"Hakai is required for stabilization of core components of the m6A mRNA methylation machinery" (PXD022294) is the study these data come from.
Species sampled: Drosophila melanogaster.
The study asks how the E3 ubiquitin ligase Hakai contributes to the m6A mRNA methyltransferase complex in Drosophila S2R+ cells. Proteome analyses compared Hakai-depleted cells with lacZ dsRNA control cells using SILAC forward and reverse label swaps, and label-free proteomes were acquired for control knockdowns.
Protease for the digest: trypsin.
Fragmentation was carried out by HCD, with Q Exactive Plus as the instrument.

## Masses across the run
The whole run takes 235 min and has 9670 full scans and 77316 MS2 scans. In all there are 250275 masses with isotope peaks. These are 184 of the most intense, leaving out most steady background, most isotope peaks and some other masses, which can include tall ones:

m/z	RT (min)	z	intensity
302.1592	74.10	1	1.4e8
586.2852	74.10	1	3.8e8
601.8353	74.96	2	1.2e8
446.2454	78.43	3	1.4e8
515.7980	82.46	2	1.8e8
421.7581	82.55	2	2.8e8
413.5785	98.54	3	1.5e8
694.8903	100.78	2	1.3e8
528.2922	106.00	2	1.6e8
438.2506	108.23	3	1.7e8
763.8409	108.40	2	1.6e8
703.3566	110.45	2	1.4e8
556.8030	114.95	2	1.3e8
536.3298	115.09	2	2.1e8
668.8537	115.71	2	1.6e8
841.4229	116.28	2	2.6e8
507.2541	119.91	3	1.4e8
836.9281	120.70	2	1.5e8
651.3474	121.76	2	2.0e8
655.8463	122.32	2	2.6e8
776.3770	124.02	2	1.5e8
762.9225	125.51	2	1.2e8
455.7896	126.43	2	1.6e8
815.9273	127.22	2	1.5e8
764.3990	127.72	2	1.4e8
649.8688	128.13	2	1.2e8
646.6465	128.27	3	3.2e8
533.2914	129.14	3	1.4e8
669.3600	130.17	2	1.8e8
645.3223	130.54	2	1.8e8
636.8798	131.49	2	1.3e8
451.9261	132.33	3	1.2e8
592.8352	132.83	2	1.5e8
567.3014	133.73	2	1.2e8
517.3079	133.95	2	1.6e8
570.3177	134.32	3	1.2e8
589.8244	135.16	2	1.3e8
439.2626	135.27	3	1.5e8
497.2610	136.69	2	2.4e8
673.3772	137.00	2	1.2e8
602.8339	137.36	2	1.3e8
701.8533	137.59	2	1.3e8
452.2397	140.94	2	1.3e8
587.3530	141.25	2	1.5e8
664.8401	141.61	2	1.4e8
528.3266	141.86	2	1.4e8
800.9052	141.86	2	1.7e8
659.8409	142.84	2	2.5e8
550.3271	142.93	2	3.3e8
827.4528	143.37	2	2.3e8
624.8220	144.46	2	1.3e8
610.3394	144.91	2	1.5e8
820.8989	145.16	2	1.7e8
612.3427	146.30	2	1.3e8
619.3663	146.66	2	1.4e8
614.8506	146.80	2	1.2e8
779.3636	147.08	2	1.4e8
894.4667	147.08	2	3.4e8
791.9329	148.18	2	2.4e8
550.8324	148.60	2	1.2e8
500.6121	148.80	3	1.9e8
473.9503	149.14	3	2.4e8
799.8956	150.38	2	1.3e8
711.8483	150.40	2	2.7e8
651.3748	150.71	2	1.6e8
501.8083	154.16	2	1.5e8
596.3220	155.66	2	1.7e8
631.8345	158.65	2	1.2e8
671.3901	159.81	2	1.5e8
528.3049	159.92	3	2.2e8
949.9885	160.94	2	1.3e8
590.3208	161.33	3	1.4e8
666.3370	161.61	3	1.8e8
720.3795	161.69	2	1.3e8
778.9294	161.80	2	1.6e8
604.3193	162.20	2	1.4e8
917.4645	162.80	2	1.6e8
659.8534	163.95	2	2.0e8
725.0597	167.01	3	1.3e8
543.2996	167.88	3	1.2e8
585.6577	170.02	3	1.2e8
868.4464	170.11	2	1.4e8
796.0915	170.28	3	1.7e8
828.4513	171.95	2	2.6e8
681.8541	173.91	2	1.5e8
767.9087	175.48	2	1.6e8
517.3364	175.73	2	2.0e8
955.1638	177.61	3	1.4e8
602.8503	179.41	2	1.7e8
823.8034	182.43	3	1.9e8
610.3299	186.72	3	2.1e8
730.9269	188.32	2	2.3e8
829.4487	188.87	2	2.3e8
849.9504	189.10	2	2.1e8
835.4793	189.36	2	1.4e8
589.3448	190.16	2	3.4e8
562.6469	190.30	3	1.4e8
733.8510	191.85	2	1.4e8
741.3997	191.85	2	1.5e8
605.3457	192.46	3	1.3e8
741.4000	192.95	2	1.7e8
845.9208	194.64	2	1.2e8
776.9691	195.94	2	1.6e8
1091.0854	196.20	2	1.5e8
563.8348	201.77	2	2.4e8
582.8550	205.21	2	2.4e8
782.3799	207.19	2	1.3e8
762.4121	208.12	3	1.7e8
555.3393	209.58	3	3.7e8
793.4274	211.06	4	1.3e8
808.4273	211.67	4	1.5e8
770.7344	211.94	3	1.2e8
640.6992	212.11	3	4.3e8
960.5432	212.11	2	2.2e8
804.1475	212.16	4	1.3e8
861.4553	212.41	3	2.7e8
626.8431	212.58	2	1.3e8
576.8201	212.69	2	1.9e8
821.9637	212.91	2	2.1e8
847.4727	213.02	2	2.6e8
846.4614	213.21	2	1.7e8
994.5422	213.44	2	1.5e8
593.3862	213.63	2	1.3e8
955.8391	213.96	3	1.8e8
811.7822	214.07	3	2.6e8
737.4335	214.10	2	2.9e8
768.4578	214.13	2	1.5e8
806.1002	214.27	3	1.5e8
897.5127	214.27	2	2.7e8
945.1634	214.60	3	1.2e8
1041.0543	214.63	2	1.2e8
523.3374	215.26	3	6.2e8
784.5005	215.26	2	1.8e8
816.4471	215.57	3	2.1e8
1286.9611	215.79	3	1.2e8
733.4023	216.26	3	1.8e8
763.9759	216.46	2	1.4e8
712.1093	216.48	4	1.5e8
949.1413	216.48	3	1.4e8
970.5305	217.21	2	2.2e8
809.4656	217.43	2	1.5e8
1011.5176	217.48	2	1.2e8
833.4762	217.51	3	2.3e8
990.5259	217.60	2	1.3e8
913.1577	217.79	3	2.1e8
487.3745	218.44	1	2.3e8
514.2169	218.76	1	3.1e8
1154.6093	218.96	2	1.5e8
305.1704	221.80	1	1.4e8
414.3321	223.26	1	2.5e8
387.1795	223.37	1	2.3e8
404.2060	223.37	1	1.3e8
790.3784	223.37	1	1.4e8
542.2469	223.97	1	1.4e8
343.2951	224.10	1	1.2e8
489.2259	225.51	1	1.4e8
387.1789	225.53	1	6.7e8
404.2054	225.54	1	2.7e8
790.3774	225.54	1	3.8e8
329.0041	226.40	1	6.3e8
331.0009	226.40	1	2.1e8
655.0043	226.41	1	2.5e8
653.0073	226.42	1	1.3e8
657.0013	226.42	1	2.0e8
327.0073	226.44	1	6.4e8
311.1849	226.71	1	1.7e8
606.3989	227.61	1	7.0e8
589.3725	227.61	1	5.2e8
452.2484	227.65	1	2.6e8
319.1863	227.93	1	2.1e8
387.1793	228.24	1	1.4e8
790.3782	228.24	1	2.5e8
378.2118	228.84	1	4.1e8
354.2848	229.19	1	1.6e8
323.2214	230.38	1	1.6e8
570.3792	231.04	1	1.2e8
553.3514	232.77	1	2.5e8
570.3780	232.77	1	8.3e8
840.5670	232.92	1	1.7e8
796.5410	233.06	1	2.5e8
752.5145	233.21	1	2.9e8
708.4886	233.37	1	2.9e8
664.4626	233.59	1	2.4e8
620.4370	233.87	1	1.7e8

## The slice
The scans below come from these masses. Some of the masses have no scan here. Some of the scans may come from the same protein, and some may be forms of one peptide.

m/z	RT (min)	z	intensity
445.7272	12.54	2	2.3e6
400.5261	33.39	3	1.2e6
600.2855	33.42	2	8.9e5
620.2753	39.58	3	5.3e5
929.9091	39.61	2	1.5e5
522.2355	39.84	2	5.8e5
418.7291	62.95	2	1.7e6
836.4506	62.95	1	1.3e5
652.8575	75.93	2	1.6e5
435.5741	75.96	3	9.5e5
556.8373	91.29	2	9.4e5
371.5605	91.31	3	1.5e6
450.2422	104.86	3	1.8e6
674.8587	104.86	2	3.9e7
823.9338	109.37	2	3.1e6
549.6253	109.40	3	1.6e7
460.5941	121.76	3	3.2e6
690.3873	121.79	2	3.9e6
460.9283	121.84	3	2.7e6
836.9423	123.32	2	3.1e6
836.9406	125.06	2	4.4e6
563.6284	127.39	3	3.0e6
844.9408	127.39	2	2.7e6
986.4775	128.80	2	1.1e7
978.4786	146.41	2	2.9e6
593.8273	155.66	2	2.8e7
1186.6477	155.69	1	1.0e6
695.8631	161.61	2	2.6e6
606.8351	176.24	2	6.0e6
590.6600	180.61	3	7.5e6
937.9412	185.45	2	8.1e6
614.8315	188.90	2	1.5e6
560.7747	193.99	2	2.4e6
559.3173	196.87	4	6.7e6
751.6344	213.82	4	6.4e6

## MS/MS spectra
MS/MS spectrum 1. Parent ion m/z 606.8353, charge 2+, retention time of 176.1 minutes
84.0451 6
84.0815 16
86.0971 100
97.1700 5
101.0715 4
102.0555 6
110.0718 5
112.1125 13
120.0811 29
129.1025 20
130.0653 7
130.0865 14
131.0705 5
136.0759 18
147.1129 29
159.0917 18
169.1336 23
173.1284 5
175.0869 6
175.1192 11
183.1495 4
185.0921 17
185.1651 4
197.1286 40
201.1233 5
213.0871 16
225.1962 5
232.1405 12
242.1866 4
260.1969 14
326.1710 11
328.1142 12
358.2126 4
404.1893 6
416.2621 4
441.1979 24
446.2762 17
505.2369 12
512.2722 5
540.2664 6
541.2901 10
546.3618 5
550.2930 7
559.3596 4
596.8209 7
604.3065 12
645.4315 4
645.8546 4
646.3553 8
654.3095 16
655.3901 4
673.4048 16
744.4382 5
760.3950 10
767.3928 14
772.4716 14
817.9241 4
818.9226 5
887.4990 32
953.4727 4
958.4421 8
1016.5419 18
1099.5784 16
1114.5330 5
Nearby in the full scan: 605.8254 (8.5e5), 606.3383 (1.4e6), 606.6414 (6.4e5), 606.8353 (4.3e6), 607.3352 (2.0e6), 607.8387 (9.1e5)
Interpretation: none found

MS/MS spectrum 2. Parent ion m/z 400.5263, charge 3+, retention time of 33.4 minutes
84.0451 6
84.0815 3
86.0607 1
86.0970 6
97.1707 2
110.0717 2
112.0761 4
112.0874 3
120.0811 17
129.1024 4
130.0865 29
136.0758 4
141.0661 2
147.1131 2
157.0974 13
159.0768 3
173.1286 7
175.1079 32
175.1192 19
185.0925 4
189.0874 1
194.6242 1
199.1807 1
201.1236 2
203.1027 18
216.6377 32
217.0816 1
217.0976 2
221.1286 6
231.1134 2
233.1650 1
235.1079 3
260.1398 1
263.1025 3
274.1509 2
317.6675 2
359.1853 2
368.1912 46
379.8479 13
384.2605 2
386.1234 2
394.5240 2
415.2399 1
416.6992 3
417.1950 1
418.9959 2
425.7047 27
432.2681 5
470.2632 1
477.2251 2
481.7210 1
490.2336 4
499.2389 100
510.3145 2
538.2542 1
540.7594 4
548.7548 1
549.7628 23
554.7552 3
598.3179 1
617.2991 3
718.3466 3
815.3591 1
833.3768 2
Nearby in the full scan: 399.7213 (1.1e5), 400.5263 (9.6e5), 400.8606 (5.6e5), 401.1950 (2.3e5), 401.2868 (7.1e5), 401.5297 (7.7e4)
Interpretation: TTFDTSDTRR
Match confidence: 0.99
From: Dynein heavy chain, cytoplasmic (Dhc64C, P37276)
Fragment matches: immonium R-NH3 at 112.0874, immonium F at 120.0811, a2 at 175.1079, y1 at 175.1192, b2-H2O at 185.0925, internal-TS at 189.0874, b2 at 203.1027, y3(2+) at 216.6377, internal-DT at 217.0816, internal-FD-CO at 235.1079, internal-FD at 263.1025, y4(2+) at 274.1509, y5(2+) at 317.6675, y6-H2O(2+) at 359.1853, y6(2+) at 368.1912, prec-H2O(3+) at 394.5240, y3-NH3 at 415.2399, y7-H2O(2+) at 416.6992, y7-NH3(2+) at 417.1950, y7(2+) at 425.7047, y3 at 432.2681, y8-H2O(2+) at 490.2336, y8(2+) at 499.2389, y9-H2O(2+) at 540.7594, y9(2+) at 549.7628, y5-NH3 at 617.2991, y6-NH3 at 718.3466, y7-NH3 at 833.3768

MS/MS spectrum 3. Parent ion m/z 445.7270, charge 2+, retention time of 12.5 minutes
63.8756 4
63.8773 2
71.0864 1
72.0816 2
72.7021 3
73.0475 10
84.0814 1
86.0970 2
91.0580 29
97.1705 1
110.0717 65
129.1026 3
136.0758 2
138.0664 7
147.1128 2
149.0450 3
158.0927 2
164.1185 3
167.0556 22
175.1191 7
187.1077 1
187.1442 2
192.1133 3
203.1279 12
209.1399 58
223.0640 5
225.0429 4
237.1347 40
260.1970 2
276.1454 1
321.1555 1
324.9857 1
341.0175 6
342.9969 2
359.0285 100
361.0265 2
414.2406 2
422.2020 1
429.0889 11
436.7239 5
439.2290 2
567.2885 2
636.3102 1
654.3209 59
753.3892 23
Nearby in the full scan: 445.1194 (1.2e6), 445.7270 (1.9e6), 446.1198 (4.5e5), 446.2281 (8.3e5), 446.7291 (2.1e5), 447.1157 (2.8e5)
Interpretation: HVSQTYR
Match confidence: 0.99
From: Dynein heavy chain, cytoplasmic (Dhc64C, P37276)
Fragment matches: immonium V at 72.0816, immonium H at 110.0717, immonium Y at 136.0758, y1-NH3 at 158.0927, y1 at 175.1191, internal-VS at 187.1077, a2 at 209.1399, b2 at 237.1347, y2-NH3 at 321.1555, y3-NH3 at 422.2020, prec-H2O(2+) at 436.7239, y3 at 439.2290, y4 at 567.2885, y5-H2O at 636.3102, y5 at 654.3209, y6 at 753.3892

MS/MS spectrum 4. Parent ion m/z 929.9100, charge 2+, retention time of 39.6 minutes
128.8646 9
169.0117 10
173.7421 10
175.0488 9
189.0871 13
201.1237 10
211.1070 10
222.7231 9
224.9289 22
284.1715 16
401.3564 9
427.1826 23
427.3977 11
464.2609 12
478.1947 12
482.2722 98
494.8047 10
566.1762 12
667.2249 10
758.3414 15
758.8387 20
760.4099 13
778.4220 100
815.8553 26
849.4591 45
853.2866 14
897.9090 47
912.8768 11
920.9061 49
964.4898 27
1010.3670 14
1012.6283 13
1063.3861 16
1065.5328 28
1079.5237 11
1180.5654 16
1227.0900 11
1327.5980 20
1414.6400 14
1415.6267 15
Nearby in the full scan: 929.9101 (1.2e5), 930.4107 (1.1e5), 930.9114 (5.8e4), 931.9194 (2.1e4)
Interpretation: EVDTSM(ox)DTDAPAQPTHK
Match confidence: 0.99
From: Dynein heavy chain, cytoplasmic (Dhc64C, P37276)
Fragment matches: internal-TS at 189.0871, a2 at 201.1237, b2-H2O at 211.1070, y2 at 284.1715, b4-H2O at 427.1826, y4-H2O at 464.2609, y4 at 482.2722, y14(2+) at 758.3414, y14(2+) M+1 at 758.8387, y7-H2O at 760.4099, y7 at 778.4220, y15(2+) at 815.8553, y8 at 849.4591, prec-CH4SO(2+) at 897.9090, prec-H2O(2+) at 920.9061, y9 at 964.4898, b9 at 1010.3670, b10-H2O at 1063.3861, y10 at 1065.5328, y11 at 1180.5654, y12 at 1327.5980, y13 at 1414.6400

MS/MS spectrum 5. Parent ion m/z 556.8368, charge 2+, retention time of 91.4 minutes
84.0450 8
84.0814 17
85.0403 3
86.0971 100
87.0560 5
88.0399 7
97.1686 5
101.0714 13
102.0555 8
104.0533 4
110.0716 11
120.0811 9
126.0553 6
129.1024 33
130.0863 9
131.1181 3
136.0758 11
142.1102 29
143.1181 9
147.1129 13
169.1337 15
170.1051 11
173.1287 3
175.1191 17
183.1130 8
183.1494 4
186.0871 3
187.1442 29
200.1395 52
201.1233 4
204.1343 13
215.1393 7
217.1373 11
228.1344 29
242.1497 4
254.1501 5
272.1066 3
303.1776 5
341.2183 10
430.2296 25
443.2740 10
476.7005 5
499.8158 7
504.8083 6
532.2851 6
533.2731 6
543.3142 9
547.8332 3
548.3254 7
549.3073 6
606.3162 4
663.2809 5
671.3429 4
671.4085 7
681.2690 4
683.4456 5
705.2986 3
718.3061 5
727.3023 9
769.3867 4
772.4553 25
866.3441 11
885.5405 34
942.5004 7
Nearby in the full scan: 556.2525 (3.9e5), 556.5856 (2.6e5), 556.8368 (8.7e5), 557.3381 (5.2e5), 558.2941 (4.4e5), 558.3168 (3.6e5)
Interpretation: NLLTKLPEGK
Match confidence: 0.99
From: Dynein heavy chain, cytoplasmic (Dhc64C, P37276)
Fragment matches: immonium E-H2O at 84.0450, immonium K-NH3 at 84.0814, immonium L/I at 86.0971, a1 at 87.0560, immonium E at 102.0555, y1-H2O at 129.1024, y1-NH3 at 130.0863, y1 at 147.1129, internal-LT-CO at 187.1442, a2 at 200.1395, y2 at 204.1343, internal-LT at 215.1393, b2 at 228.1344, b3 at 341.2183, y4 at 430.2296, y8(2+) at 443.2740, y9(2+) at 499.8158, y5 at 543.3142, prec-H2O(2+) at 547.8332, prec-NH3(2+) at 548.3254, y6 at 671.4085, b6 at 683.4456, y7 at 772.4553, y8 at 885.5405

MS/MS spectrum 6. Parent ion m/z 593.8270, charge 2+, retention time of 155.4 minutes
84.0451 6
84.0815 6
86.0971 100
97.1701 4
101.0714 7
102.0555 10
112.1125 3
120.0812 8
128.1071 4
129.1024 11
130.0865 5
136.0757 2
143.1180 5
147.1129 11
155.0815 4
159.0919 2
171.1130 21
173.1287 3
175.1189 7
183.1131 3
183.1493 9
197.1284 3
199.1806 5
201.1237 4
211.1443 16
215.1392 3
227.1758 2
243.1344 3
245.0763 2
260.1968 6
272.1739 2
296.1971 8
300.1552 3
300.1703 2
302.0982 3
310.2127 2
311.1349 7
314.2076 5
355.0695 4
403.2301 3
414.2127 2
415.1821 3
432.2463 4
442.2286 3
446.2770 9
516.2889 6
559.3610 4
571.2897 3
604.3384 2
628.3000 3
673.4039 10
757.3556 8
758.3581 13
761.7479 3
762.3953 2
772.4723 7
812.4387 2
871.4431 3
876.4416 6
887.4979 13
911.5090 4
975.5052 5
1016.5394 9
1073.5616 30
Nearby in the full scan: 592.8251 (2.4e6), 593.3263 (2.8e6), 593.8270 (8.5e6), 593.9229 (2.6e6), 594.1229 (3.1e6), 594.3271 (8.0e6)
Interpretation: LGEDVNLWIK
Match confidence: 0.99
From: Dynein heavy chain, cytoplasmic (Dhc64C, P37276)
Fragment matches: immonium E-H2O at 84.0451, immonium K-NH3 at 84.0815, immonium L/I at 86.0971, immonium E at 102.0555, y1-H2O at 129.1024, y1-NH3 at 130.0865, a2 at 143.1180, y1 at 147.1129, immonium W at 159.0919, b2 at 171.1130, internal-ED at 245.0763, y2 at 260.1968, internal-LW-CO at 272.1739, b3 at 300.1552, internal-LW at 300.1703, internal-GED at 302.0982, internal-NLW at 414.2127, b4 at 415.1821, internal-DVNL at 442.2286, y3 at 446.2770, y4 at 559.3610, b6 at 628.3000, y5 at 673.4039, y6 at 772.4723, y7 at 887.4979, y8 at 1016.5394, y9 at 1073.5616

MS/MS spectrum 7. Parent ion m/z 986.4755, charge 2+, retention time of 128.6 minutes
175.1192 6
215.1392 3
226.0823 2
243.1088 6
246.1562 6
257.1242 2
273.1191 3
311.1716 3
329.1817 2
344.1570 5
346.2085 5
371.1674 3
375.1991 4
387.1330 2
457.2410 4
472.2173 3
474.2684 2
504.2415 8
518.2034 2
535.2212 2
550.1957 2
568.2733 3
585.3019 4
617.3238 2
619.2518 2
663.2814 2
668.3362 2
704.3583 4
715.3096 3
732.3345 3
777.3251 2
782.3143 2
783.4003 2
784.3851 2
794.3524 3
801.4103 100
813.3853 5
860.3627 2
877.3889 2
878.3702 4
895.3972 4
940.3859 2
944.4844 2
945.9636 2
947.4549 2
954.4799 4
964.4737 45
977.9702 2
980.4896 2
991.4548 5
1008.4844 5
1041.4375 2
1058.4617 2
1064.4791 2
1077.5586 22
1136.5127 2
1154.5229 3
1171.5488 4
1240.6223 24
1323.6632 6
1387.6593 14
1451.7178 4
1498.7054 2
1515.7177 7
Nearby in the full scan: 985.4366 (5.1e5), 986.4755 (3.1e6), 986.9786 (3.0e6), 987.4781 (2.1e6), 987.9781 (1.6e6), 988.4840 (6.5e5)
Interpretation: ITNQQM(ox)YLYPSIEEAR
Match confidence: 0.99
From: Dynein heavy chain, cytoplasmic (Dhc64C, P37276)
Fragment matches: y1 at 175.1192, b2 at 215.1392, internal-NQ at 243.1088, y2 at 246.1562, internal-QQ at 257.1242, b3-H2O at 311.1716, b3 at 329.1817, internal-TNQ at 344.1570, internal-NQQ at 371.1674, y3 at 375.1991, b4 at 457.2410, internal-TNQQ at 472.2173, y4 at 504.2415, internal-NQQM(ox) at 518.2034, b5-NH3 at 568.2733, b5 at 585.3019, y5 at 617.3238, b6-CH4SO at 668.3362, y6 at 704.3583, b6-NH3 at 715.3096, b6 at 732.3345, y7-H2O at 783.4003, y7-NH3 at 784.3851, y7 at 801.4103, y13-H2O(2+) at 813.3853, b7-H2O at 877.3889, b7-NH3 at 878.3702, b7 at 895.3972, b8-CH4SO at 944.4844, y8-NH3 at 947.4549, prec-CH4SO(2+) at 954.4799, y8 at 964.4737, prec-NH3(2+) at 977.9702, a8 at 980.4896, b8-NH3 at 991.4548, b8 at 1008.4844, y9 at 1077.5586, b9-NH3 at 1154.5229, b9 at 1171.5488, y10 at 1240.6223, y11-CH4SO at 1323.6632, y11 at 1387.6593, y12-CH4SO at 1451.7178, y12 at 1515.7177

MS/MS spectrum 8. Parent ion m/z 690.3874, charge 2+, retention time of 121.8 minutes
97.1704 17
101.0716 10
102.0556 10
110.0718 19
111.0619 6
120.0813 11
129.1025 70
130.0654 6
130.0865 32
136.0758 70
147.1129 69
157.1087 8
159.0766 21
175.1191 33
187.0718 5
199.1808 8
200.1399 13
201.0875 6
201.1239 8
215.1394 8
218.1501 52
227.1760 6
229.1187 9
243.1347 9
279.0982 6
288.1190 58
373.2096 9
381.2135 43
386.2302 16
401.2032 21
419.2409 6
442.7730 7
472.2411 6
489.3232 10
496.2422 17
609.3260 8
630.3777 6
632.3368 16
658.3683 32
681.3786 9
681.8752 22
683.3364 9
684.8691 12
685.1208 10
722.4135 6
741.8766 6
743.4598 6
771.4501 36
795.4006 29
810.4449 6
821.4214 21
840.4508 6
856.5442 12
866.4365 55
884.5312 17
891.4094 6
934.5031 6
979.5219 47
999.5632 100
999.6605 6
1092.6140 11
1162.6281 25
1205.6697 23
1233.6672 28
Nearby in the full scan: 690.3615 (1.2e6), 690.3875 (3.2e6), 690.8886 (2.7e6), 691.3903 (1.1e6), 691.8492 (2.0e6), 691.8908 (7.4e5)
Interpretation: RAYGPIIIDYAK
Match confidence: 0.99
From: Dynein heavy chain, cytoplasmic (Dhc64C, P37276)
Fragment matches: y1-H2O at 129.1025, y1-NH3 at 130.0865, immonium Y at 136.0758, y1 at 147.1129, internal-II-CO at 199.1808, y2-H2O at 200.1399, y2-NH3 at 201.1239, y2 at 218.1501, internal-II at 227.1760, internal-ID at 229.1187, internal-DY at 279.0982, y3 at 381.2135, b7(2+) at 386.2302, b8(2+) at 442.7730, y4 at 496.2422, y5 at 609.3260, a6 at 630.3777, b6 at 658.3683, prec-H2O(2+) at 681.3786, prec-NH3(2+) at 681.8752, y6 at 722.4135, a7 at 743.4598, b7 at 771.4501, a8 at 856.5442, b8 at 884.5312, b9 at 999.5632, b10 at 1162.6281, y11-H2O at 1205.6697, b11 at 1233.6672
Probably mixed in: TGEIIAYSEGAIR (2+), giving b2 at 159.0766, y1 at 175.1191, b3 at 288.1190, b4 at 401.2032, y6 at 632.3368, y7 at 795.4006, y8 at 866.4365, y9 at 979.5219, y10 at 1092.6140

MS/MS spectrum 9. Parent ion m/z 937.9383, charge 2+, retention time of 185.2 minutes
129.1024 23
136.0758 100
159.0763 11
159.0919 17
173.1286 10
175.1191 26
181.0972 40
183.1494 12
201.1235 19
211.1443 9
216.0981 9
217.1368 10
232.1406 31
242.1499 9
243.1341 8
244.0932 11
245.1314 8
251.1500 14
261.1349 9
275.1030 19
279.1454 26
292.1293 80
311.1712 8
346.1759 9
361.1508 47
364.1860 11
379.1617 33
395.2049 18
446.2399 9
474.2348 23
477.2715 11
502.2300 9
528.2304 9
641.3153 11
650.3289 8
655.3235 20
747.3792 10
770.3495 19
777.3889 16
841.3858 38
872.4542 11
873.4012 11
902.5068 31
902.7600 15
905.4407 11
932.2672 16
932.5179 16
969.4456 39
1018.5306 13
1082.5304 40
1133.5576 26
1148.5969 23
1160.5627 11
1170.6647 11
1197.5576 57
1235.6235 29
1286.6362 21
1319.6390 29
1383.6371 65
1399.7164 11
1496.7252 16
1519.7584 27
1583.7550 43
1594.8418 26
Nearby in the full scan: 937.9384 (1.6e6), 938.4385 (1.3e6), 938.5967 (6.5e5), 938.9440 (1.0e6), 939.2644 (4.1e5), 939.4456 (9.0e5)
Interpretation: YQSLWDLQADM(ox)LYGR
Match confidence: 0.99
From: Dynein heavy chain, cytoplasmic (Dhc64C, P37276)
Fragment matches: immonium Y at 136.0758, immonium W at 159.0919, internal-SL-CO at 173.1286, y1 at 175.1191, internal-SL at 201.1235, internal-QS at 216.0981, y2 at 232.1406, internal-LQ at 242.1499, b2-NH3 at 275.1030, b2 at 292.1293, b3-H2O at 361.1508, b3 at 379.1617, y3 at 395.2049, b4-H2O at 474.2348, internal-SLWD at 502.2300, y5 at 655.3235, y6 at 770.3495, y7-CH4SO at 777.3889, y7 at 841.3858, y8 at 969.4456, y9-CH4SO at 1018.5306, y9 at 1082.5304, y10-CH4SO at 1133.5576, y10 at 1197.5576, y11-CH4SO at 1319.6390, y11 at 1383.6371, y12 at 1496.7252, y13-CH4SO at 1519.7584, y13 at 1583.7550

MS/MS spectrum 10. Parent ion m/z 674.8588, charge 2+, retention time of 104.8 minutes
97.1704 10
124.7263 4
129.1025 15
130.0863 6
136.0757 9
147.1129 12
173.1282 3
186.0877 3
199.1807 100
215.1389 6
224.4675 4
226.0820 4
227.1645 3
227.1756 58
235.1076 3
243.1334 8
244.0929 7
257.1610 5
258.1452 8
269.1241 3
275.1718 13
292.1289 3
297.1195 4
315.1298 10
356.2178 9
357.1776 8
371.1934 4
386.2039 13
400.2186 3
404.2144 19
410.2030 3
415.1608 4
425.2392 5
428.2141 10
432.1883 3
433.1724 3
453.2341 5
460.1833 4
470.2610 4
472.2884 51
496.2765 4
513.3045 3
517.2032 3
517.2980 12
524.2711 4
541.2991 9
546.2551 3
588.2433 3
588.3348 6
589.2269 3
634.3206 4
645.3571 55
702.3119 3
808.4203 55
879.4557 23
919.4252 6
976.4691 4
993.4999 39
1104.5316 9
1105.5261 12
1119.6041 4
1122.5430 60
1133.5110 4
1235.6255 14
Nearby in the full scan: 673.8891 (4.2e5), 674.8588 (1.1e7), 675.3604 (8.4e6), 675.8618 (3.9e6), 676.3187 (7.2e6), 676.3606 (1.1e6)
Interpretation: ILENAYGAIEQK
Match confidence: 0.99
From: Dynein heavy chain, cytoplasmic (Dhc64C, P37276)
Fragment matches: y1-H2O at 129.1025, y1-NH3 at 130.0863, immonium Y at 136.0757, y1 at 147.1129, internal-NA at 186.0877, a2 at 199.1807, internal-LE-CO at 215.1389, internal-EN-H2O at 226.0820, b2 at 227.1756, internal-AY at 235.1076, internal-LE at 243.1334, internal-EN at 244.0929, y2-H2O at 257.1610, y2-NH3 at 258.1452, y2 at 275.1718, internal-AYG at 292.1289, internal-ENA-H2O at 297.1195, internal-ENA at 315.1298, b3 at 356.2178, internal-LEN at 357.1776, internal-IEQ at 371.1934, y3-H2O at 386.2039, y3 at 404.2144, internal-LENA at 428.2141, b4-NH3 at 453.2341, b4 at 470.2610, a5 at 513.3045, y4 at 517.2980, b5-NH3 at 524.2711, b5 at 541.2991, y5 at 588.3348, y6 at 645.3571, y7 at 808.4203, y8 at 879.4557, y9-NH3 at 976.4691, y9 at 993.4999, y10-H2O at 1104.5316, y10-NH3 at 1105.5261, y10 at 1122.5430, y11 at 1235.6255

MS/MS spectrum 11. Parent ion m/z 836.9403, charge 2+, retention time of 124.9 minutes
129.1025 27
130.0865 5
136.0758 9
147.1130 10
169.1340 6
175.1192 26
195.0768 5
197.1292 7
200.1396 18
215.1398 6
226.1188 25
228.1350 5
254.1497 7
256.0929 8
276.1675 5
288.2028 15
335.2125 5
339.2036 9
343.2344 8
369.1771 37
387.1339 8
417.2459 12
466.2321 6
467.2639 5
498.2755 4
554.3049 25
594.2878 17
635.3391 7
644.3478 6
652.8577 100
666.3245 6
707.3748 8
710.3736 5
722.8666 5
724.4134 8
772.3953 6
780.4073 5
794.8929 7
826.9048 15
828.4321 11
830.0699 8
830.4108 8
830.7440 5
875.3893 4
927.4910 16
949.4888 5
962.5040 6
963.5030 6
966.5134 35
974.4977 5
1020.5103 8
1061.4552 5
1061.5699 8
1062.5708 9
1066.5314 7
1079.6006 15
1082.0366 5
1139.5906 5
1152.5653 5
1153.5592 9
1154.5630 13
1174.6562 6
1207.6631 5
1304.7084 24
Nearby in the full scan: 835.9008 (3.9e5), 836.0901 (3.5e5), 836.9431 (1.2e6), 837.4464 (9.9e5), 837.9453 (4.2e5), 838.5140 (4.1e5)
Interpretation: (+26)-LGGDPQIQNAVHEIR
Match confidence: 0.85
Other candidates: something unlisted (confidence 0.15)
From: Dynein heavy chain, cytoplasmic (Dhc64C, P37276)
Fragment matches: a2 at 169.1340, y1 at 175.1192, b2 at 197.1292, internal-PQ at 226.1188, b3 at 254.1497, y2 at 288.2028, internal-PQI at 339.2036, b4 at 369.1771, y3 at 417.2459, b5 at 466.2321, internal-PQIQ at 467.2639, y4 at 554.3049, b6 at 594.2878, y11-NH3(2+) at 644.3478, y11(2+) at 652.8577, b7 at 707.3748, y12(2+) at 710.3736, y6 at 724.4134, prec-NH3(2+) at 828.4321, b9 at 949.4888, y8 at 966.5134, b10 at 1020.5103, y9-NH3 at 1062.5708, y9 at 1079.6006, y10 at 1207.6631, y11 at 1304.7084

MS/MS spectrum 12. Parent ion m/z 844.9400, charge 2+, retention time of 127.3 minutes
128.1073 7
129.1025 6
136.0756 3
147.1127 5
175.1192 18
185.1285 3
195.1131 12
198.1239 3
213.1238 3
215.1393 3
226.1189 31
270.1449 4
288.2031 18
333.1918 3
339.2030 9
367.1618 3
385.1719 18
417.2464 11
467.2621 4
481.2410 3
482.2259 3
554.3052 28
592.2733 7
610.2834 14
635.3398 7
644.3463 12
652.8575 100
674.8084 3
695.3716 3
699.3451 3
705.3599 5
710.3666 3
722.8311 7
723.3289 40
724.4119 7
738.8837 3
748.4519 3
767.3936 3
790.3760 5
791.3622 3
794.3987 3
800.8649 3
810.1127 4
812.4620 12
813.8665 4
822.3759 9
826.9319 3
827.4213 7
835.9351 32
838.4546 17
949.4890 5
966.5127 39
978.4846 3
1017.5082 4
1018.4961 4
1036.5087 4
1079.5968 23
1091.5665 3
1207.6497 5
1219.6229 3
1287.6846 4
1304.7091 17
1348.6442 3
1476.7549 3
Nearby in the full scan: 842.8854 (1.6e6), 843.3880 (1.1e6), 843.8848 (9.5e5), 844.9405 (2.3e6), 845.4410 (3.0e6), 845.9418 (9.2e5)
Against scan 11, this peptide measures about 16.00 Da heavier. The peaks in common include that scan's y4, y6, y8, y9, y10, y11, y11(2+) and y12(2+). Shifted by that mass: that scan's b2 to 213.1238, b3 to 270.1449, b4 to 385.1719, b5 to 482.2259, b6 to 610.2834.
Interpretation: (ac)-LGGDPQIQNAVHEIR
Match confidence: 0.85
Other candidates: something unlisted (confidence 0.15)
From: Dynein heavy chain, cytoplasmic (Dhc64C, P37276)
Fragment matches: a1 at 128.1073, y1 at 175.1192, a2 at 185.1285, b2-H2O at 195.1131, internal-PQ-CO at 198.1239, b2 at 213.1238, internal-PQ at 226.1189, b3 at 270.1449, y2 at 288.2031, internal-PQI at 339.2030, b4-H2O at 367.1618, b4 at 385.1719, y3 at 417.2464, internal-PQIQ at 467.2621, b5 at 482.2259, y4 at 554.3052, b6-H2O at 592.2733, b6 at 610.2834, y11-NH3(2+) at 644.3463, y11(2+) at 652.8575, b7-H2O at 705.3599, y12(2+) at 710.3666, y6 at 724.4119, y13(2+) at 738.8837, y14(2+) at 767.3936, prec-H2O(2+) at 835.9351, y7 at 838.4546, y8-NH3 at 949.4890, y8 at 966.5127, b10-H2O at 1018.4961, b10 at 1036.5087, y9 at 1079.5968, y10 at 1207.6497, y11-NH3 at 1287.6846, y11 at 1304.7091, y13 at 1476.7549

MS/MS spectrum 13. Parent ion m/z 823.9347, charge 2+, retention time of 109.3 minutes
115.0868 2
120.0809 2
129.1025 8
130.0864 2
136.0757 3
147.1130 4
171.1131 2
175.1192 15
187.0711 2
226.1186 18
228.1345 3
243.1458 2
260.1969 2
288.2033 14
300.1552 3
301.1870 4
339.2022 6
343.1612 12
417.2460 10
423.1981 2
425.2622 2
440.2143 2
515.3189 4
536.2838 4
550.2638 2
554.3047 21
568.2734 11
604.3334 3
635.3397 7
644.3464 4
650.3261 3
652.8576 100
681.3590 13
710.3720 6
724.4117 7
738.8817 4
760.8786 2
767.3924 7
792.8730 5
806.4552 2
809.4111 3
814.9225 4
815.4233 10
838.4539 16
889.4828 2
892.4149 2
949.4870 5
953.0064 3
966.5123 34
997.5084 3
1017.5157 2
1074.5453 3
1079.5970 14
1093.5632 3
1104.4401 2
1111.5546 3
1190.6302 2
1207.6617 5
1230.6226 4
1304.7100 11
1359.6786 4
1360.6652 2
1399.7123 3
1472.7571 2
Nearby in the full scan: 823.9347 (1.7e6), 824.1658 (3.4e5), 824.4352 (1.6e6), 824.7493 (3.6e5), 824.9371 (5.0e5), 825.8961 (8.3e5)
Compared with scan 11, the neutral mass is about 26.01 Da lighter. Recurring here: scan 11's y4, y6, y8, y9, y10, y11, y11(2+) and y12(2+). Moved by the same mass: scan 11's b2 to 171.1131, b3 to 228.1345, b4 to 343.1612, b5 to 440.2143, b6 to 568.2734.
Interpretation: LGGDPQIQNAVHEIR
Match confidence: 0.99
From: Dynein heavy chain, cytoplasmic (Dhc64C, P37276)
Fragment matches: b2 at 171.1131, y1 at 175.1192, internal-PQ at 226.1186, b3 at 228.1345, y2 at 288.2033, internal-PQI at 339.2022, b4 at 343.1612, y3 at 417.2460, b5 at 440.2143, b6-H2O at 550.2638, y4 at 554.3047, b6 at 568.2734, y10(2+) at 604.3334, y11-NH3(2+) at 644.3464, y11(2+) at 652.8576, b7 at 681.3590, y12(2+) at 710.3720, y6 at 724.4117, y13(2+) at 738.8817, y14(2+) at 767.3924, b8 at 809.4111, prec-H2O(2+) at 814.9225, prec-NH3(2+) at 815.4233, y7 at 838.4539, y8-NH3 at 949.4870, y8 at 966.5123, y9 at 1079.5970, b11 at 1093.5632, y10-NH3 at 1190.6302, y10 at 1207.6617, b12 at 1230.6226, y11 at 1304.7100, b13 at 1359.6786, b14 at 1472.7571
Probably mixed in: DVAHLNPATDFYKR (2+), giving b4 at 423.1981, b5 at 536.2838, b6 at 650.3261, y8 at 997.5084, y9 at 1111.5546

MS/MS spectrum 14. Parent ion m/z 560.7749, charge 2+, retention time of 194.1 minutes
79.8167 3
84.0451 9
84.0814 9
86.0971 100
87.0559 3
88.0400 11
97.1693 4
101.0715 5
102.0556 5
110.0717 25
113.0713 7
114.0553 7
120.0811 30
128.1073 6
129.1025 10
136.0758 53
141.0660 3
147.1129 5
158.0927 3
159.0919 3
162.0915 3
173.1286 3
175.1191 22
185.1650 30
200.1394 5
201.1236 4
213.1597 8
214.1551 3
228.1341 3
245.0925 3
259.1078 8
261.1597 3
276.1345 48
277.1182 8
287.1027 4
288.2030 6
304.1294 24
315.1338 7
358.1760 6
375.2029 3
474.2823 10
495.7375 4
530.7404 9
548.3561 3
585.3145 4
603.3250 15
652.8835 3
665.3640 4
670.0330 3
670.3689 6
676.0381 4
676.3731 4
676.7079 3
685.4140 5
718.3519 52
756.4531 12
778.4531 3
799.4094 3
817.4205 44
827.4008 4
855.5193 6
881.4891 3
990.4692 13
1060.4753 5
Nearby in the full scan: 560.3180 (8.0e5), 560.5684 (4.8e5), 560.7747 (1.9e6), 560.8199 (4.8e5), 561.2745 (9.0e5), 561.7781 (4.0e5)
Interpretation: (+26)-NYVDEWLR
Match confidence: 0.80
Other candidates: something unlisted (confidence 0.20)
From: Dynein heavy chain, cytoplasmic (Dhc64C, P37276), if the peptide is right
Fragment matches: immonium E-H2O at 84.0451, immonium L/I at 86.0971, immonium N at 87.0559, immonium D at 88.0400, immonium E at 102.0556, a1 at 113.0713, immonium Y at 136.0758, b1 at 141.0660, y1-NH3 at 158.0927, immonium W at 159.0919, y1 at 175.1191, a2 at 276.1345, b2-NH3 at 287.1027, y2 at 288.2030, b2 at 304.1294, a3 at 375.2029, y3 at 474.2823, y4-H2O at 585.3145, y4 at 603.3250, y5 at 718.3519, y6-H2O at 799.4094, y6 at 817.4205

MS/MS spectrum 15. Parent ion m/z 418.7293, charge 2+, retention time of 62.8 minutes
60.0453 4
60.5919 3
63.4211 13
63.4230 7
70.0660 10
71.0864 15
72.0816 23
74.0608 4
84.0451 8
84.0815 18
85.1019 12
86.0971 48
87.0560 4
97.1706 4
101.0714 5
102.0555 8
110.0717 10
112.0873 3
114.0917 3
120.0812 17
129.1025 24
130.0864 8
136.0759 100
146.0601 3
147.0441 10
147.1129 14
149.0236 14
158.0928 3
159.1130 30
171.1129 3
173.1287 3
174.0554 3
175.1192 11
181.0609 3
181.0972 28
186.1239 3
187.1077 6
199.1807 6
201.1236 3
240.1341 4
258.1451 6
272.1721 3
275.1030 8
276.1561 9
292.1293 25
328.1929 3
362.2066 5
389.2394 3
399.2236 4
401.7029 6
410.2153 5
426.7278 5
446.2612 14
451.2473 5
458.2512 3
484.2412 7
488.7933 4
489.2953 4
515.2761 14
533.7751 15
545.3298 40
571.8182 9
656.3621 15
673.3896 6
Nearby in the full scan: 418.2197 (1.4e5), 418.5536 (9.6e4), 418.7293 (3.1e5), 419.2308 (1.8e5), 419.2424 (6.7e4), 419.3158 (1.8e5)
Interpretation: YQVGLEK
Match confidence: 0.99
From: Dynein heavy chain, cytoplasmic (Dhc64C, P37276)
Fragment matches: immonium V at 72.0816, immonium E-H2O at 84.0451, immonium K-NH3 at 84.0815, immonium L/I at 86.0971, immonium Q at 101.0714, immonium E at 102.0555, y1-H2O at 129.1025, y1-NH3 at 130.0864, immonium Y at 136.0759, y1 at 147.1129, internal-GL at 171.1129, y2-H2O at 258.1451, b2-NH3 at 275.1030, y2 at 276.1561, b2 at 292.1293, y6-H2O(2+) at 328.1929, y3 at 389.2394, internal-VGLE at 399.2236, prec-NH3(2+) at 410.2153, y4 at 446.2612, y5 at 545.3298, y6-NH3 at 656.3621, y6 at 673.3896

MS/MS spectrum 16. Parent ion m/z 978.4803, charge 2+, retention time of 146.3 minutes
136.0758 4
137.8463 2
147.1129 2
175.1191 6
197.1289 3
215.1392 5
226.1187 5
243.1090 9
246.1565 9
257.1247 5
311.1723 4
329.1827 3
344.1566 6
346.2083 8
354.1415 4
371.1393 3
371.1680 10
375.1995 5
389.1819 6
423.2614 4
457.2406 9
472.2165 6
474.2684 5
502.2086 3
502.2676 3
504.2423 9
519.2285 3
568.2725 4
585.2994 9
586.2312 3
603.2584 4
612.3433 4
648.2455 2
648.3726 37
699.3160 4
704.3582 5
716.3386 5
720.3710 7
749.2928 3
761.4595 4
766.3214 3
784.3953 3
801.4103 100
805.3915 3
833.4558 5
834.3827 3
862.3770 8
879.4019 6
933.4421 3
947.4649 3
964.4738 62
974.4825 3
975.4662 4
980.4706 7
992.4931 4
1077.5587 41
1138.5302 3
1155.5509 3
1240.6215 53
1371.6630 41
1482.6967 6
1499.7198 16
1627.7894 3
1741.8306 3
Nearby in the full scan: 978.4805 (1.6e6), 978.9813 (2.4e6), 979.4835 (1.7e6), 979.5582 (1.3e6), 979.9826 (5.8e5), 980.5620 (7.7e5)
Against scan 7, the neutral mass is about 15.99 Da lighter. Recurring here: that scan's y2, y3, y4, y6, y7, y8, y9 and y10. Shifted by that mass: scan 7's b6 to 716.3386, b7 to 879.4019, b8 to 992.4931, b9 to 1155.5509, y11 to 1371.6630.
Interpretation: ITNQQMYLYPSIEEAR
Match confidence: 0.99
From: Dynein heavy chain, cytoplasmic (Dhc64C, P37276)
Fragment matches: immonium Y at 136.0758, y1 at 175.1191, b2-H2O at 197.1289, b2 at 215.1392, internal-NQ at 243.1090, y2 at 246.1565, internal-QQ at 257.1247, b3-H2O at 311.1723, b3 at 329.1827, internal-TNQ at 344.1566, internal-NQQ at 371.1680, y3 at 375.1995, b4 at 457.2406, internal-TNQQ at 472.2165, internal-NQQM at 502.2086, y4 at 504.2423, b5-NH3 at 568.2725, b5 at 585.2994, b6-NH3 at 699.3160, y6 at 704.3582, b6 at 716.3386, y7 at 801.4103, y13-H2O(2+) at 805.3915, b7-NH3 at 862.3770, b7 at 879.4019, y8 at 964.4738, b8-H2O at 974.4825, b8-NH3 at 975.4662, b8 at 992.4931, y9 at 1077.5587, b9-NH3 at 1138.5302, b9 at 1155.5509, y10 at 1240.6215, y11 at 1371.6630, y12-NH3 at 1482.6967, y12 at 1499.7198, y13 at 1627.7894, y14 at 1741.8306

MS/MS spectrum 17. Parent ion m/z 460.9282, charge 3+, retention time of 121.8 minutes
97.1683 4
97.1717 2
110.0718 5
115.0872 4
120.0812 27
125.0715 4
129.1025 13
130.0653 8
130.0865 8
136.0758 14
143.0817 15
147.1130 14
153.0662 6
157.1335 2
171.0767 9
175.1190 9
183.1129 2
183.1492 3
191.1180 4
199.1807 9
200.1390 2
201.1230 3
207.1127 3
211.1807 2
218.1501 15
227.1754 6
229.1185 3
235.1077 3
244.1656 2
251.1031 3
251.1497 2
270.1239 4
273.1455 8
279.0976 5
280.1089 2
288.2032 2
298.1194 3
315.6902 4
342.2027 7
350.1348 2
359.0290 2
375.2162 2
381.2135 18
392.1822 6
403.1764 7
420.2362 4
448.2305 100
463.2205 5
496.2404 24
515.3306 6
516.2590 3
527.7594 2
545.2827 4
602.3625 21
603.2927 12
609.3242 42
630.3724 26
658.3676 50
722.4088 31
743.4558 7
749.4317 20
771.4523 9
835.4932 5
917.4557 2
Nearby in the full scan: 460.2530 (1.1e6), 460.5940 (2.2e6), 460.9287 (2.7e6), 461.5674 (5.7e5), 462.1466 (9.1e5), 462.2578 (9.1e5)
Interpretation: RAYGPIIIDYAK with an M+1 precursor
Match confidence: 0.99
From: Dynein heavy chain, cytoplasmic (Dhc64C, P37276)
Fragment matches: y1-H2O at 129.1025, y1-NH3 at 130.0865, immonium Y at 136.0758, y1 at 147.1130, internal-II-CO at 199.1807, y2-H2O at 200.1390, y2-NH3 at 201.1230, internal-AY-CO at 207.1127, y2 at 218.1501, internal-II at 227.1754, internal-ID at 229.1185, internal-AY at 235.1077, internal-DY-CO at 251.1031, b5(2+) at 273.1455, internal-DY at 279.0976, internal-IID at 342.2027, internal-DYA at 350.1348, y3 at 381.2135, internal-IDY at 392.1822, a4 at 420.2362, b4 at 448.2305, internal-IDYA at 463.2205, y4 at 496.2404, b5 at 545.2827, y5 at 609.3242, a6 at 630.3724, b6 at 658.3676, y6 at 722.4088, a7 at 743.4558, b7 at 771.4523, y7 at 835.4932

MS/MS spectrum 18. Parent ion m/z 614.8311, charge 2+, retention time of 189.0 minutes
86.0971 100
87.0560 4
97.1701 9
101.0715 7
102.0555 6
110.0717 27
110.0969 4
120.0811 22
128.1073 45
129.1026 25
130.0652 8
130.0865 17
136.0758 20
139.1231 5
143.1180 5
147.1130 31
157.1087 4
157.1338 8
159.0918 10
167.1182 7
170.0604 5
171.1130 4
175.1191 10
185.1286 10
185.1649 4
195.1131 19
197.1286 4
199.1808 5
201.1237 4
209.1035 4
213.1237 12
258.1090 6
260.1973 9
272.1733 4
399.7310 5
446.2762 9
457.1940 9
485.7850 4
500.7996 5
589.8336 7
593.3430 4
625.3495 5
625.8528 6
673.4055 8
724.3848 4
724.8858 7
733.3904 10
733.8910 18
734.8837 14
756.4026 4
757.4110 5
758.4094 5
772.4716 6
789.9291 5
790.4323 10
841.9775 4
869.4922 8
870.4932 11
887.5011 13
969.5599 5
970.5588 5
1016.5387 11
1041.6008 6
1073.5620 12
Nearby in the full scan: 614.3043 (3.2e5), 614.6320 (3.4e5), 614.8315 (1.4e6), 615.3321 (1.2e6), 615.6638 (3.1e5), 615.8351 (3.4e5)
Against scan 6, this peptide measures about 42.01 Da heavier. Shared peaks include that scan's y1, y2, y3, y5, y6, y7, y8 and y9. Shifted by that mass: scan 6's b2 to 213.1237, b4 to 457.1940.
Interpretation: (ac)-LGEDVNLWIK
Match confidence: 0.85
Other candidates: something unlisted (confidence 0.15)
From: Dynein heavy chain, cytoplasmic (Dhc64C, P37276)
Fragment matches: immonium L/I at 86.0971, immonium N at 87.0560, immonium E at 102.0555, a1 at 128.1073, y1-H2O at 129.1026, y1-NH3 at 130.0865, y1 at 147.1130, immonium W at 159.0918, a2 at 185.1286, b2-H2O at 195.1131, b2 at 213.1237, y2 at 260.1973, y3 at 446.2762, b4 at 457.1940, y5 at 673.4055, y6 at 772.4716, y7-H2O at 869.4922, y7 at 887.5011, y8 at 1016.5387, y9 at 1073.5620

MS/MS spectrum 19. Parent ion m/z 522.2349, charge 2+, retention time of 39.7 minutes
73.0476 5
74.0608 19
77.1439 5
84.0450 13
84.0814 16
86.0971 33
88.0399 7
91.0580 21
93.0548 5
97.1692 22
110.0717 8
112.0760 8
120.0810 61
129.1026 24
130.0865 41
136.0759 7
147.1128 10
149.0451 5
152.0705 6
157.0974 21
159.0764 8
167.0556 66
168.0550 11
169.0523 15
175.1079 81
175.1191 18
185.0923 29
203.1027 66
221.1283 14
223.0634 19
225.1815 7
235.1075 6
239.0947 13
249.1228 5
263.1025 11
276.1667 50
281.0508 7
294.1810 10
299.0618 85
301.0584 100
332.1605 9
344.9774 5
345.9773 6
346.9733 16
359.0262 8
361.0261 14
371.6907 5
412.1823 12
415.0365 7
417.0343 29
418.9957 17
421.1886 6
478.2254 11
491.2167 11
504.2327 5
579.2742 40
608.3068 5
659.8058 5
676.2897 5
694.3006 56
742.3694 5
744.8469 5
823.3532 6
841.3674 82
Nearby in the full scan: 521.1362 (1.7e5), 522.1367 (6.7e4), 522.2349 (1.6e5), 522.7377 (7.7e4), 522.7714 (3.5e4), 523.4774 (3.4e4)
Relative to scan 2, the neutral mass is about 156.10 Da lighter. The peaks in common include that scan's b2 and y1. Moved by the same mass, divided by the ion's charge: that scan's y3 to 276.1667 (y2 here), y8(2+) to 421.1886 (y7(2+) here).
Interpretation: TTFDTSDTR
Match confidence: 0.99
From: Dynein heavy chain, cytoplasmic (Dhc64C, P37276)
Fragment matches: a1 at 74.0608, immonium D at 88.0399, immonium F at 120.0810, a2 at 175.1079, y1 at 175.1191, b2-H2O at 185.0923, b2 at 203.1027, internal-TF-CO at 221.1283, internal-FD-CO at 235.1075, internal-TF at 249.1228, internal-FD at 263.1025, y2 at 276.1667, b3-H2O at 332.1605, y7-H2O(2+) at 412.1823, y7(2+) at 421.1886, y4 at 478.2254, y5 at 579.2742, y6-H2O at 676.2897, y6 at 694.3006, y7-H2O at 823.3532, y7 at 841.3674

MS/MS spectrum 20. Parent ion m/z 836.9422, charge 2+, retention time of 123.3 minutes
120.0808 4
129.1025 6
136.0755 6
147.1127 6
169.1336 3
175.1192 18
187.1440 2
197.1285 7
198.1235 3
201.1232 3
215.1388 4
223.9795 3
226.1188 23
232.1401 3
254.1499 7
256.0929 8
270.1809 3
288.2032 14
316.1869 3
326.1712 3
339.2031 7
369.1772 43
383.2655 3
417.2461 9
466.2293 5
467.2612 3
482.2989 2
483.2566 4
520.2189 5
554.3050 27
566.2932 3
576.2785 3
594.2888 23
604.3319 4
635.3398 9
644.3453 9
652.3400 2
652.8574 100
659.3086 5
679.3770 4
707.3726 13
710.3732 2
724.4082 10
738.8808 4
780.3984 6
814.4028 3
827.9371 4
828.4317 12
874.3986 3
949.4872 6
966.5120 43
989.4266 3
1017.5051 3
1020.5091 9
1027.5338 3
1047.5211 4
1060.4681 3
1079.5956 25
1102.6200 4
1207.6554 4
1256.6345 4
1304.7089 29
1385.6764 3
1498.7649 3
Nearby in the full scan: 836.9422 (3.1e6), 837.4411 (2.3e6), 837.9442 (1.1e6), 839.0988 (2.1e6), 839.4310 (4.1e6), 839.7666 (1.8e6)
Same precursor as scan 11, but 2 min earlier. Recurring here: that scan's y4, y6, y8, y9, y10, y11, y11(2+) and y12(2+).
Interpretation: (+26)-LGGDPQIQNAVHEIR
Match confidence: 0.80
Other candidates: something unlisted (confidence 0.20)
From: Dynein heavy chain, cytoplasmic (Dhc64C, P37276), if the peptide is right
Fragment matches: a2 at 169.1336, y1 at 175.1192, b2 at 197.1285, internal-PQ-CO at 198.1235, internal-PQ at 226.1188, b3 at 254.1499, y2 at 288.2032, internal-PQI at 339.2031, b4 at 369.1772, y3 at 417.2461, b5 at 466.2293, internal-PQIQ at 467.2612, y4 at 554.3050, a6 at 566.2932, b6-H2O at 576.2785, b6 at 594.2888, y10(2+) at 604.3319, y11-NH3(2+) at 644.3453, internal-PQIQNA at 652.3400, y11(2+) at 652.8574, a7 at 679.3770, b7 at 707.3726, y12(2+) at 710.3732, y6 at 724.4082, y13(2+) at 738.8808, prec-H2O(2+) at 827.9371, prec-NH3(2+) at 828.4317, y8 at 966.5120, b10 at 1020.5091, y9 at 1079.5956, y10 at 1207.6554, b12 at 1256.6345, y11 at 1304.7089, b13 at 1385.6764, b14 at 1498.7649

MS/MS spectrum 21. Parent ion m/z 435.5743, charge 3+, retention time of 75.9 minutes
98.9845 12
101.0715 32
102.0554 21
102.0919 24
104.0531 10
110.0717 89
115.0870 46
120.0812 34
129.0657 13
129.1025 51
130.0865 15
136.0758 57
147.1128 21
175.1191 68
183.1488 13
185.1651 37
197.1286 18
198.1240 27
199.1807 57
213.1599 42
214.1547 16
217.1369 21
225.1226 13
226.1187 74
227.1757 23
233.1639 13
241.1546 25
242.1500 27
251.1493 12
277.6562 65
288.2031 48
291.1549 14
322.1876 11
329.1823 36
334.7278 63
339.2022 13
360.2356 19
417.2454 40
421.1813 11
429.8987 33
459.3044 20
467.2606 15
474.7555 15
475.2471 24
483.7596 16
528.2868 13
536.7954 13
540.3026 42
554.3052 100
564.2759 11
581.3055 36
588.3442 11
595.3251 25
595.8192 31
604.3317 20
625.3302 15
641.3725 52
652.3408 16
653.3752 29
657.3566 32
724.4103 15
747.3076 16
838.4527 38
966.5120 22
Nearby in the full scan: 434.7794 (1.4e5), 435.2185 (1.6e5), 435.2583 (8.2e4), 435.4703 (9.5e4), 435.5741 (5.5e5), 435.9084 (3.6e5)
Compared with scan 13, this peptide measures about 342.15 Da lighter. The peaks in common include that scan's y1, y2, y3, y4, y6, y7, y8 and y10(2+). Shifted by that mass: scan 13's b6 to 226.1187 (b2 here), b7 to 339.2022 (b3 here), b8 to 467.2606 (b4 here).
Interpretation: PQIQNAVHEIR
Match confidence: 0.99
From: Dynein heavy chain, cytoplasmic (Dhc64C, P37276)
Fragment matches: immonium Q at 101.0715, immonium E at 102.0554, immonium H at 110.0717, y1 at 175.1191, a2 at 198.1240, internal-QI-CO at 214.1547, b2 at 226.1187, internal-QI at 242.1500, y4(2+) at 277.6562, y2 at 288.2031, b3 at 339.2022, y3 at 417.2454, prec-NH3(3+) at 429.8987, b4 at 467.2606, y8-H2O(2+) at 474.7555, y8-NH3(2+) at 475.2471, y8(2+) at 483.7596, y9(2+) at 540.3026, y4 at 554.3052, b5-NH3 at 564.2759, b5 at 581.3055, y10-H2O(2+) at 595.3251, y10-NH3(2+) at 595.8192, y10(2+) at 604.3317, b6 at 652.3408, y5 at 653.3752, y6 at 724.4103, y7 at 838.4527, y8 at 966.5120

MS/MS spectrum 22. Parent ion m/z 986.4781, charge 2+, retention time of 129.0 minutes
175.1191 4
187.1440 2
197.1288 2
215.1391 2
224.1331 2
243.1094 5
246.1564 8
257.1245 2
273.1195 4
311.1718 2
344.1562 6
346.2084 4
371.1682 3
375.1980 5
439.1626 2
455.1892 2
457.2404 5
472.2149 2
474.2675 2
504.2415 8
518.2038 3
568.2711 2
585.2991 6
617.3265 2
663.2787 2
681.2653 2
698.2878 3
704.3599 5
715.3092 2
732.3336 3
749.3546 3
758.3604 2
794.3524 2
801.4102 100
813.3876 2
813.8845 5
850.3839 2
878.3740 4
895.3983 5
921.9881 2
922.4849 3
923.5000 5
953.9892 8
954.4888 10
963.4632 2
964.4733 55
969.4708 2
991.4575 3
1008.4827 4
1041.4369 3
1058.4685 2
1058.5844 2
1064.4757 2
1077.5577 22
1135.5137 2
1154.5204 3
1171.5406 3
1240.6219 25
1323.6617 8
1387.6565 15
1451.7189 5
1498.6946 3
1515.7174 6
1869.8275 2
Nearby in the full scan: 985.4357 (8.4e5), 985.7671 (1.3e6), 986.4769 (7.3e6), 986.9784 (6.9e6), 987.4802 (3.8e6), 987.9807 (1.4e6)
Same precursor as scan 7 and at about the same time. Recurring here: that scan's y5, y6, y7, y8, y9, y10, y11 and y12.
Interpretation: ITNQQM(ox)YLYPSIEEAR
Match confidence: 0.99
From: Dynein heavy chain, cytoplasmic (Dhc64C, P37276)
Fragment matches: y1 at 175.1191, a2 at 187.1440, b2-H2O at 197.1288, b2 at 215.1391, internal-NQ at 243.1094, y2 at 246.1564, internal-QQ at 257.1245, b3-H2O at 311.1718, internal-TNQ at 344.1562, internal-NQQ at 371.1682, y3 at 375.1980, internal-QM(ox)Y at 439.1626, b4 at 457.2404, internal-TNQQ at 472.2149, y4 at 504.2415, internal-NQQM(ox) at 518.2038, b5-NH3 at 568.2711, b5 at 585.2991, y5 at 617.3265, y6 at 704.3599, b6-NH3 at 715.3092, b6 at 732.3336, y12-H2O(2+) at 749.3546, y12(2+) at 758.3604, y7 at 801.4102, y13-H2O(2+) at 813.3876, y13-NH3(2+) at 813.8845, b7-NH3 at 878.3740, b7 at 895.3983, y8 at 964.4733, b8-NH3 at 991.4575, b8 at 1008.4827, y9 at 1077.5577, b9-NH3 at 1154.5204, b9 at 1171.5406, y10 at 1240.6219, y11-CH4SO at 1323.6617, y11 at 1387.6565, y12-CH4SO at 1451.7189, y12-NH3 at 1498.6946, y12 at 1515.7174

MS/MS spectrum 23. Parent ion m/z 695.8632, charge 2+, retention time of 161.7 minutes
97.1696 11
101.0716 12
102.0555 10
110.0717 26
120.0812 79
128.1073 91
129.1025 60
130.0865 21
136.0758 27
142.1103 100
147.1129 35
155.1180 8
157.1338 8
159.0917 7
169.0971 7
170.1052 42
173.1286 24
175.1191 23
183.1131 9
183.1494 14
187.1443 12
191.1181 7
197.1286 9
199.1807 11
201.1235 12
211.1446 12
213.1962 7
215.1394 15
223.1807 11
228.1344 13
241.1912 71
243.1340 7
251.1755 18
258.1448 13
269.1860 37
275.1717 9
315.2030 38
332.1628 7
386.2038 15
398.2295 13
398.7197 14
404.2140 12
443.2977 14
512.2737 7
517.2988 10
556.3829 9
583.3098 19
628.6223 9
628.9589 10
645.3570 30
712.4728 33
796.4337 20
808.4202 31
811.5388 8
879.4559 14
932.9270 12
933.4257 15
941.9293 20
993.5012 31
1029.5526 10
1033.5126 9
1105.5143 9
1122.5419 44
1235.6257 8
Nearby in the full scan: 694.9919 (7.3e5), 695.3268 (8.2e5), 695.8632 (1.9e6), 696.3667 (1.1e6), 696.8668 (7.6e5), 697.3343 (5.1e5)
Against scan 10, the neutral mass is about 42.01 Da heavier. Recurring here: that scan's y3, y4, y6, y7, y8, y9, y10 and y11. Moved by the same mass: scan 10's b2 to 269.1860, b3 to 398.2295, b4 to 512.2737, b5 to 583.3098.
Interpretation: (ac)-ILENAYGAIEQK
Match confidence: 0.85
Other candidates: something unlisted (confidence 0.15)
From: Dynein heavy chain, cytoplasmic (Dhc64C, P37276)
Fragment matches: immonium Q at 101.0716, immonium E at 102.0555, a1 at 128.1073, y1-H2O at 129.1025, y1-NH3 at 130.0865, immonium Y at 136.0758, y1 at 147.1129, internal-LE-CO at 215.1394, a2 at 241.1912, internal-LE at 243.1340, b2-H2O at 251.1755, y2-NH3 at 258.1448, b2 at 269.1860, y2 at 275.1717, y3-H2O at 386.2038, b3 at 398.2295, y3 at 404.2140, b4 at 512.2737, y4 at 517.2988, b5 at 583.3098, y6 at 645.3570, y7 at 808.4202, y8 at 879.4559, y9 at 993.5012, y10-NH3 at 1105.5143, y10 at 1122.5419, y11 at 1235.6257

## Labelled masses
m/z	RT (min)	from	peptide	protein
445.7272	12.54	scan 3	HVSQTYR	Dhc64C
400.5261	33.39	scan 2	TTFDTSDTRR	Dhc64C
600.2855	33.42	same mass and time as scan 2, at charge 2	TTFDTSDTRR	Dhc64C
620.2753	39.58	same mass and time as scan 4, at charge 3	EVDTSM(ox)DTDAPAQPTHK	Dhc64C
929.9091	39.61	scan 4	EVDTSM(ox)DTDAPAQPTHK	Dhc64C
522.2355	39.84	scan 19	TTFDTSDTR	Dhc64C
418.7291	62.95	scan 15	YQVGLEK	Dhc64C
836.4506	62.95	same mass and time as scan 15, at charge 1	YQVGLEK	Dhc64C
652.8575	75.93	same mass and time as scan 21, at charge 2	PQIQNAVHEIR	Dhc64C
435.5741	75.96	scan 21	PQIQNAVHEIR	Dhc64C
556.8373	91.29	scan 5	NLLTKLPEGK	Dhc64C
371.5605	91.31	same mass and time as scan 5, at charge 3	NLLTKLPEGK	Dhc64C
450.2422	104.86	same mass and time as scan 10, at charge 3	ILENAYGAIEQK	Dhc64C
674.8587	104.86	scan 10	ILENAYGAIEQK	Dhc64C
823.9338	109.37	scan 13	LGGDPQIQNAVHEIR	Dhc64C
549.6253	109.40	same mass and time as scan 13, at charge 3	LGGDPQIQNAVHEIR	Dhc64C
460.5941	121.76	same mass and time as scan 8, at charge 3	RAYGPIIIDYAK	Dhc64C
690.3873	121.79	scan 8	RAYGPIIIDYAK	Dhc64C
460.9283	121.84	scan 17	RAYGPIIIDYAK with an M+1 precursor	Dhc64C
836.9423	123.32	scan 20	(+26)-LGGDPQIQNAVHEIR (uncertain)	Dhc64C, if the peptide is right
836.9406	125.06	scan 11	(+26)-LGGDPQIQNAVHEIR	Dhc64C
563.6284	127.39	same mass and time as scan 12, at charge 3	(ac)-LGGDPQIQNAVHEIR	Dhc64C
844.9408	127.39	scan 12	(ac)-LGGDPQIQNAVHEIR	Dhc64C
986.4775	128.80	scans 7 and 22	ITNQQM(ox)YLYPSIEEAR	Dhc64C
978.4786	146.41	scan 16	ITNQQMYLYPSIEEAR	Dhc64C
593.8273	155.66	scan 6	LGEDVNLWIK	Dhc64C
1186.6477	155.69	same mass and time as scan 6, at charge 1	LGEDVNLWIK	Dhc64C
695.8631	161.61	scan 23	(ac)-ILENAYGAIEQK	Dhc64C
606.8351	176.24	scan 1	unlabelled	-
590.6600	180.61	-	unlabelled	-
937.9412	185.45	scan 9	YQSLWDLQADM(ox)LYGR	Dhc64C
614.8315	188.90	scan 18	(ac)-LGEDVNLWIK	Dhc64C
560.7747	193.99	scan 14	(+26)-NYVDEWLR (uncertain)	Dhc64C, if the peptide is right
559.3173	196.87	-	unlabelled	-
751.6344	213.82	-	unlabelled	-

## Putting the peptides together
- Scans 2, 3, 4, 5, 6, 7, 8, 9, 10, 11, 12, 13, 15, 16, 17, 18, 19, 21, 22 and 23: 13 peptides of Dynein heavy chain, cytoplasmic (Dhc64C, P37276). These scans cover residues 926-973, 998-1033, 1047-1071 and 1081-1101 of its 4639 residues. Scans 14 and 20 may belong here too.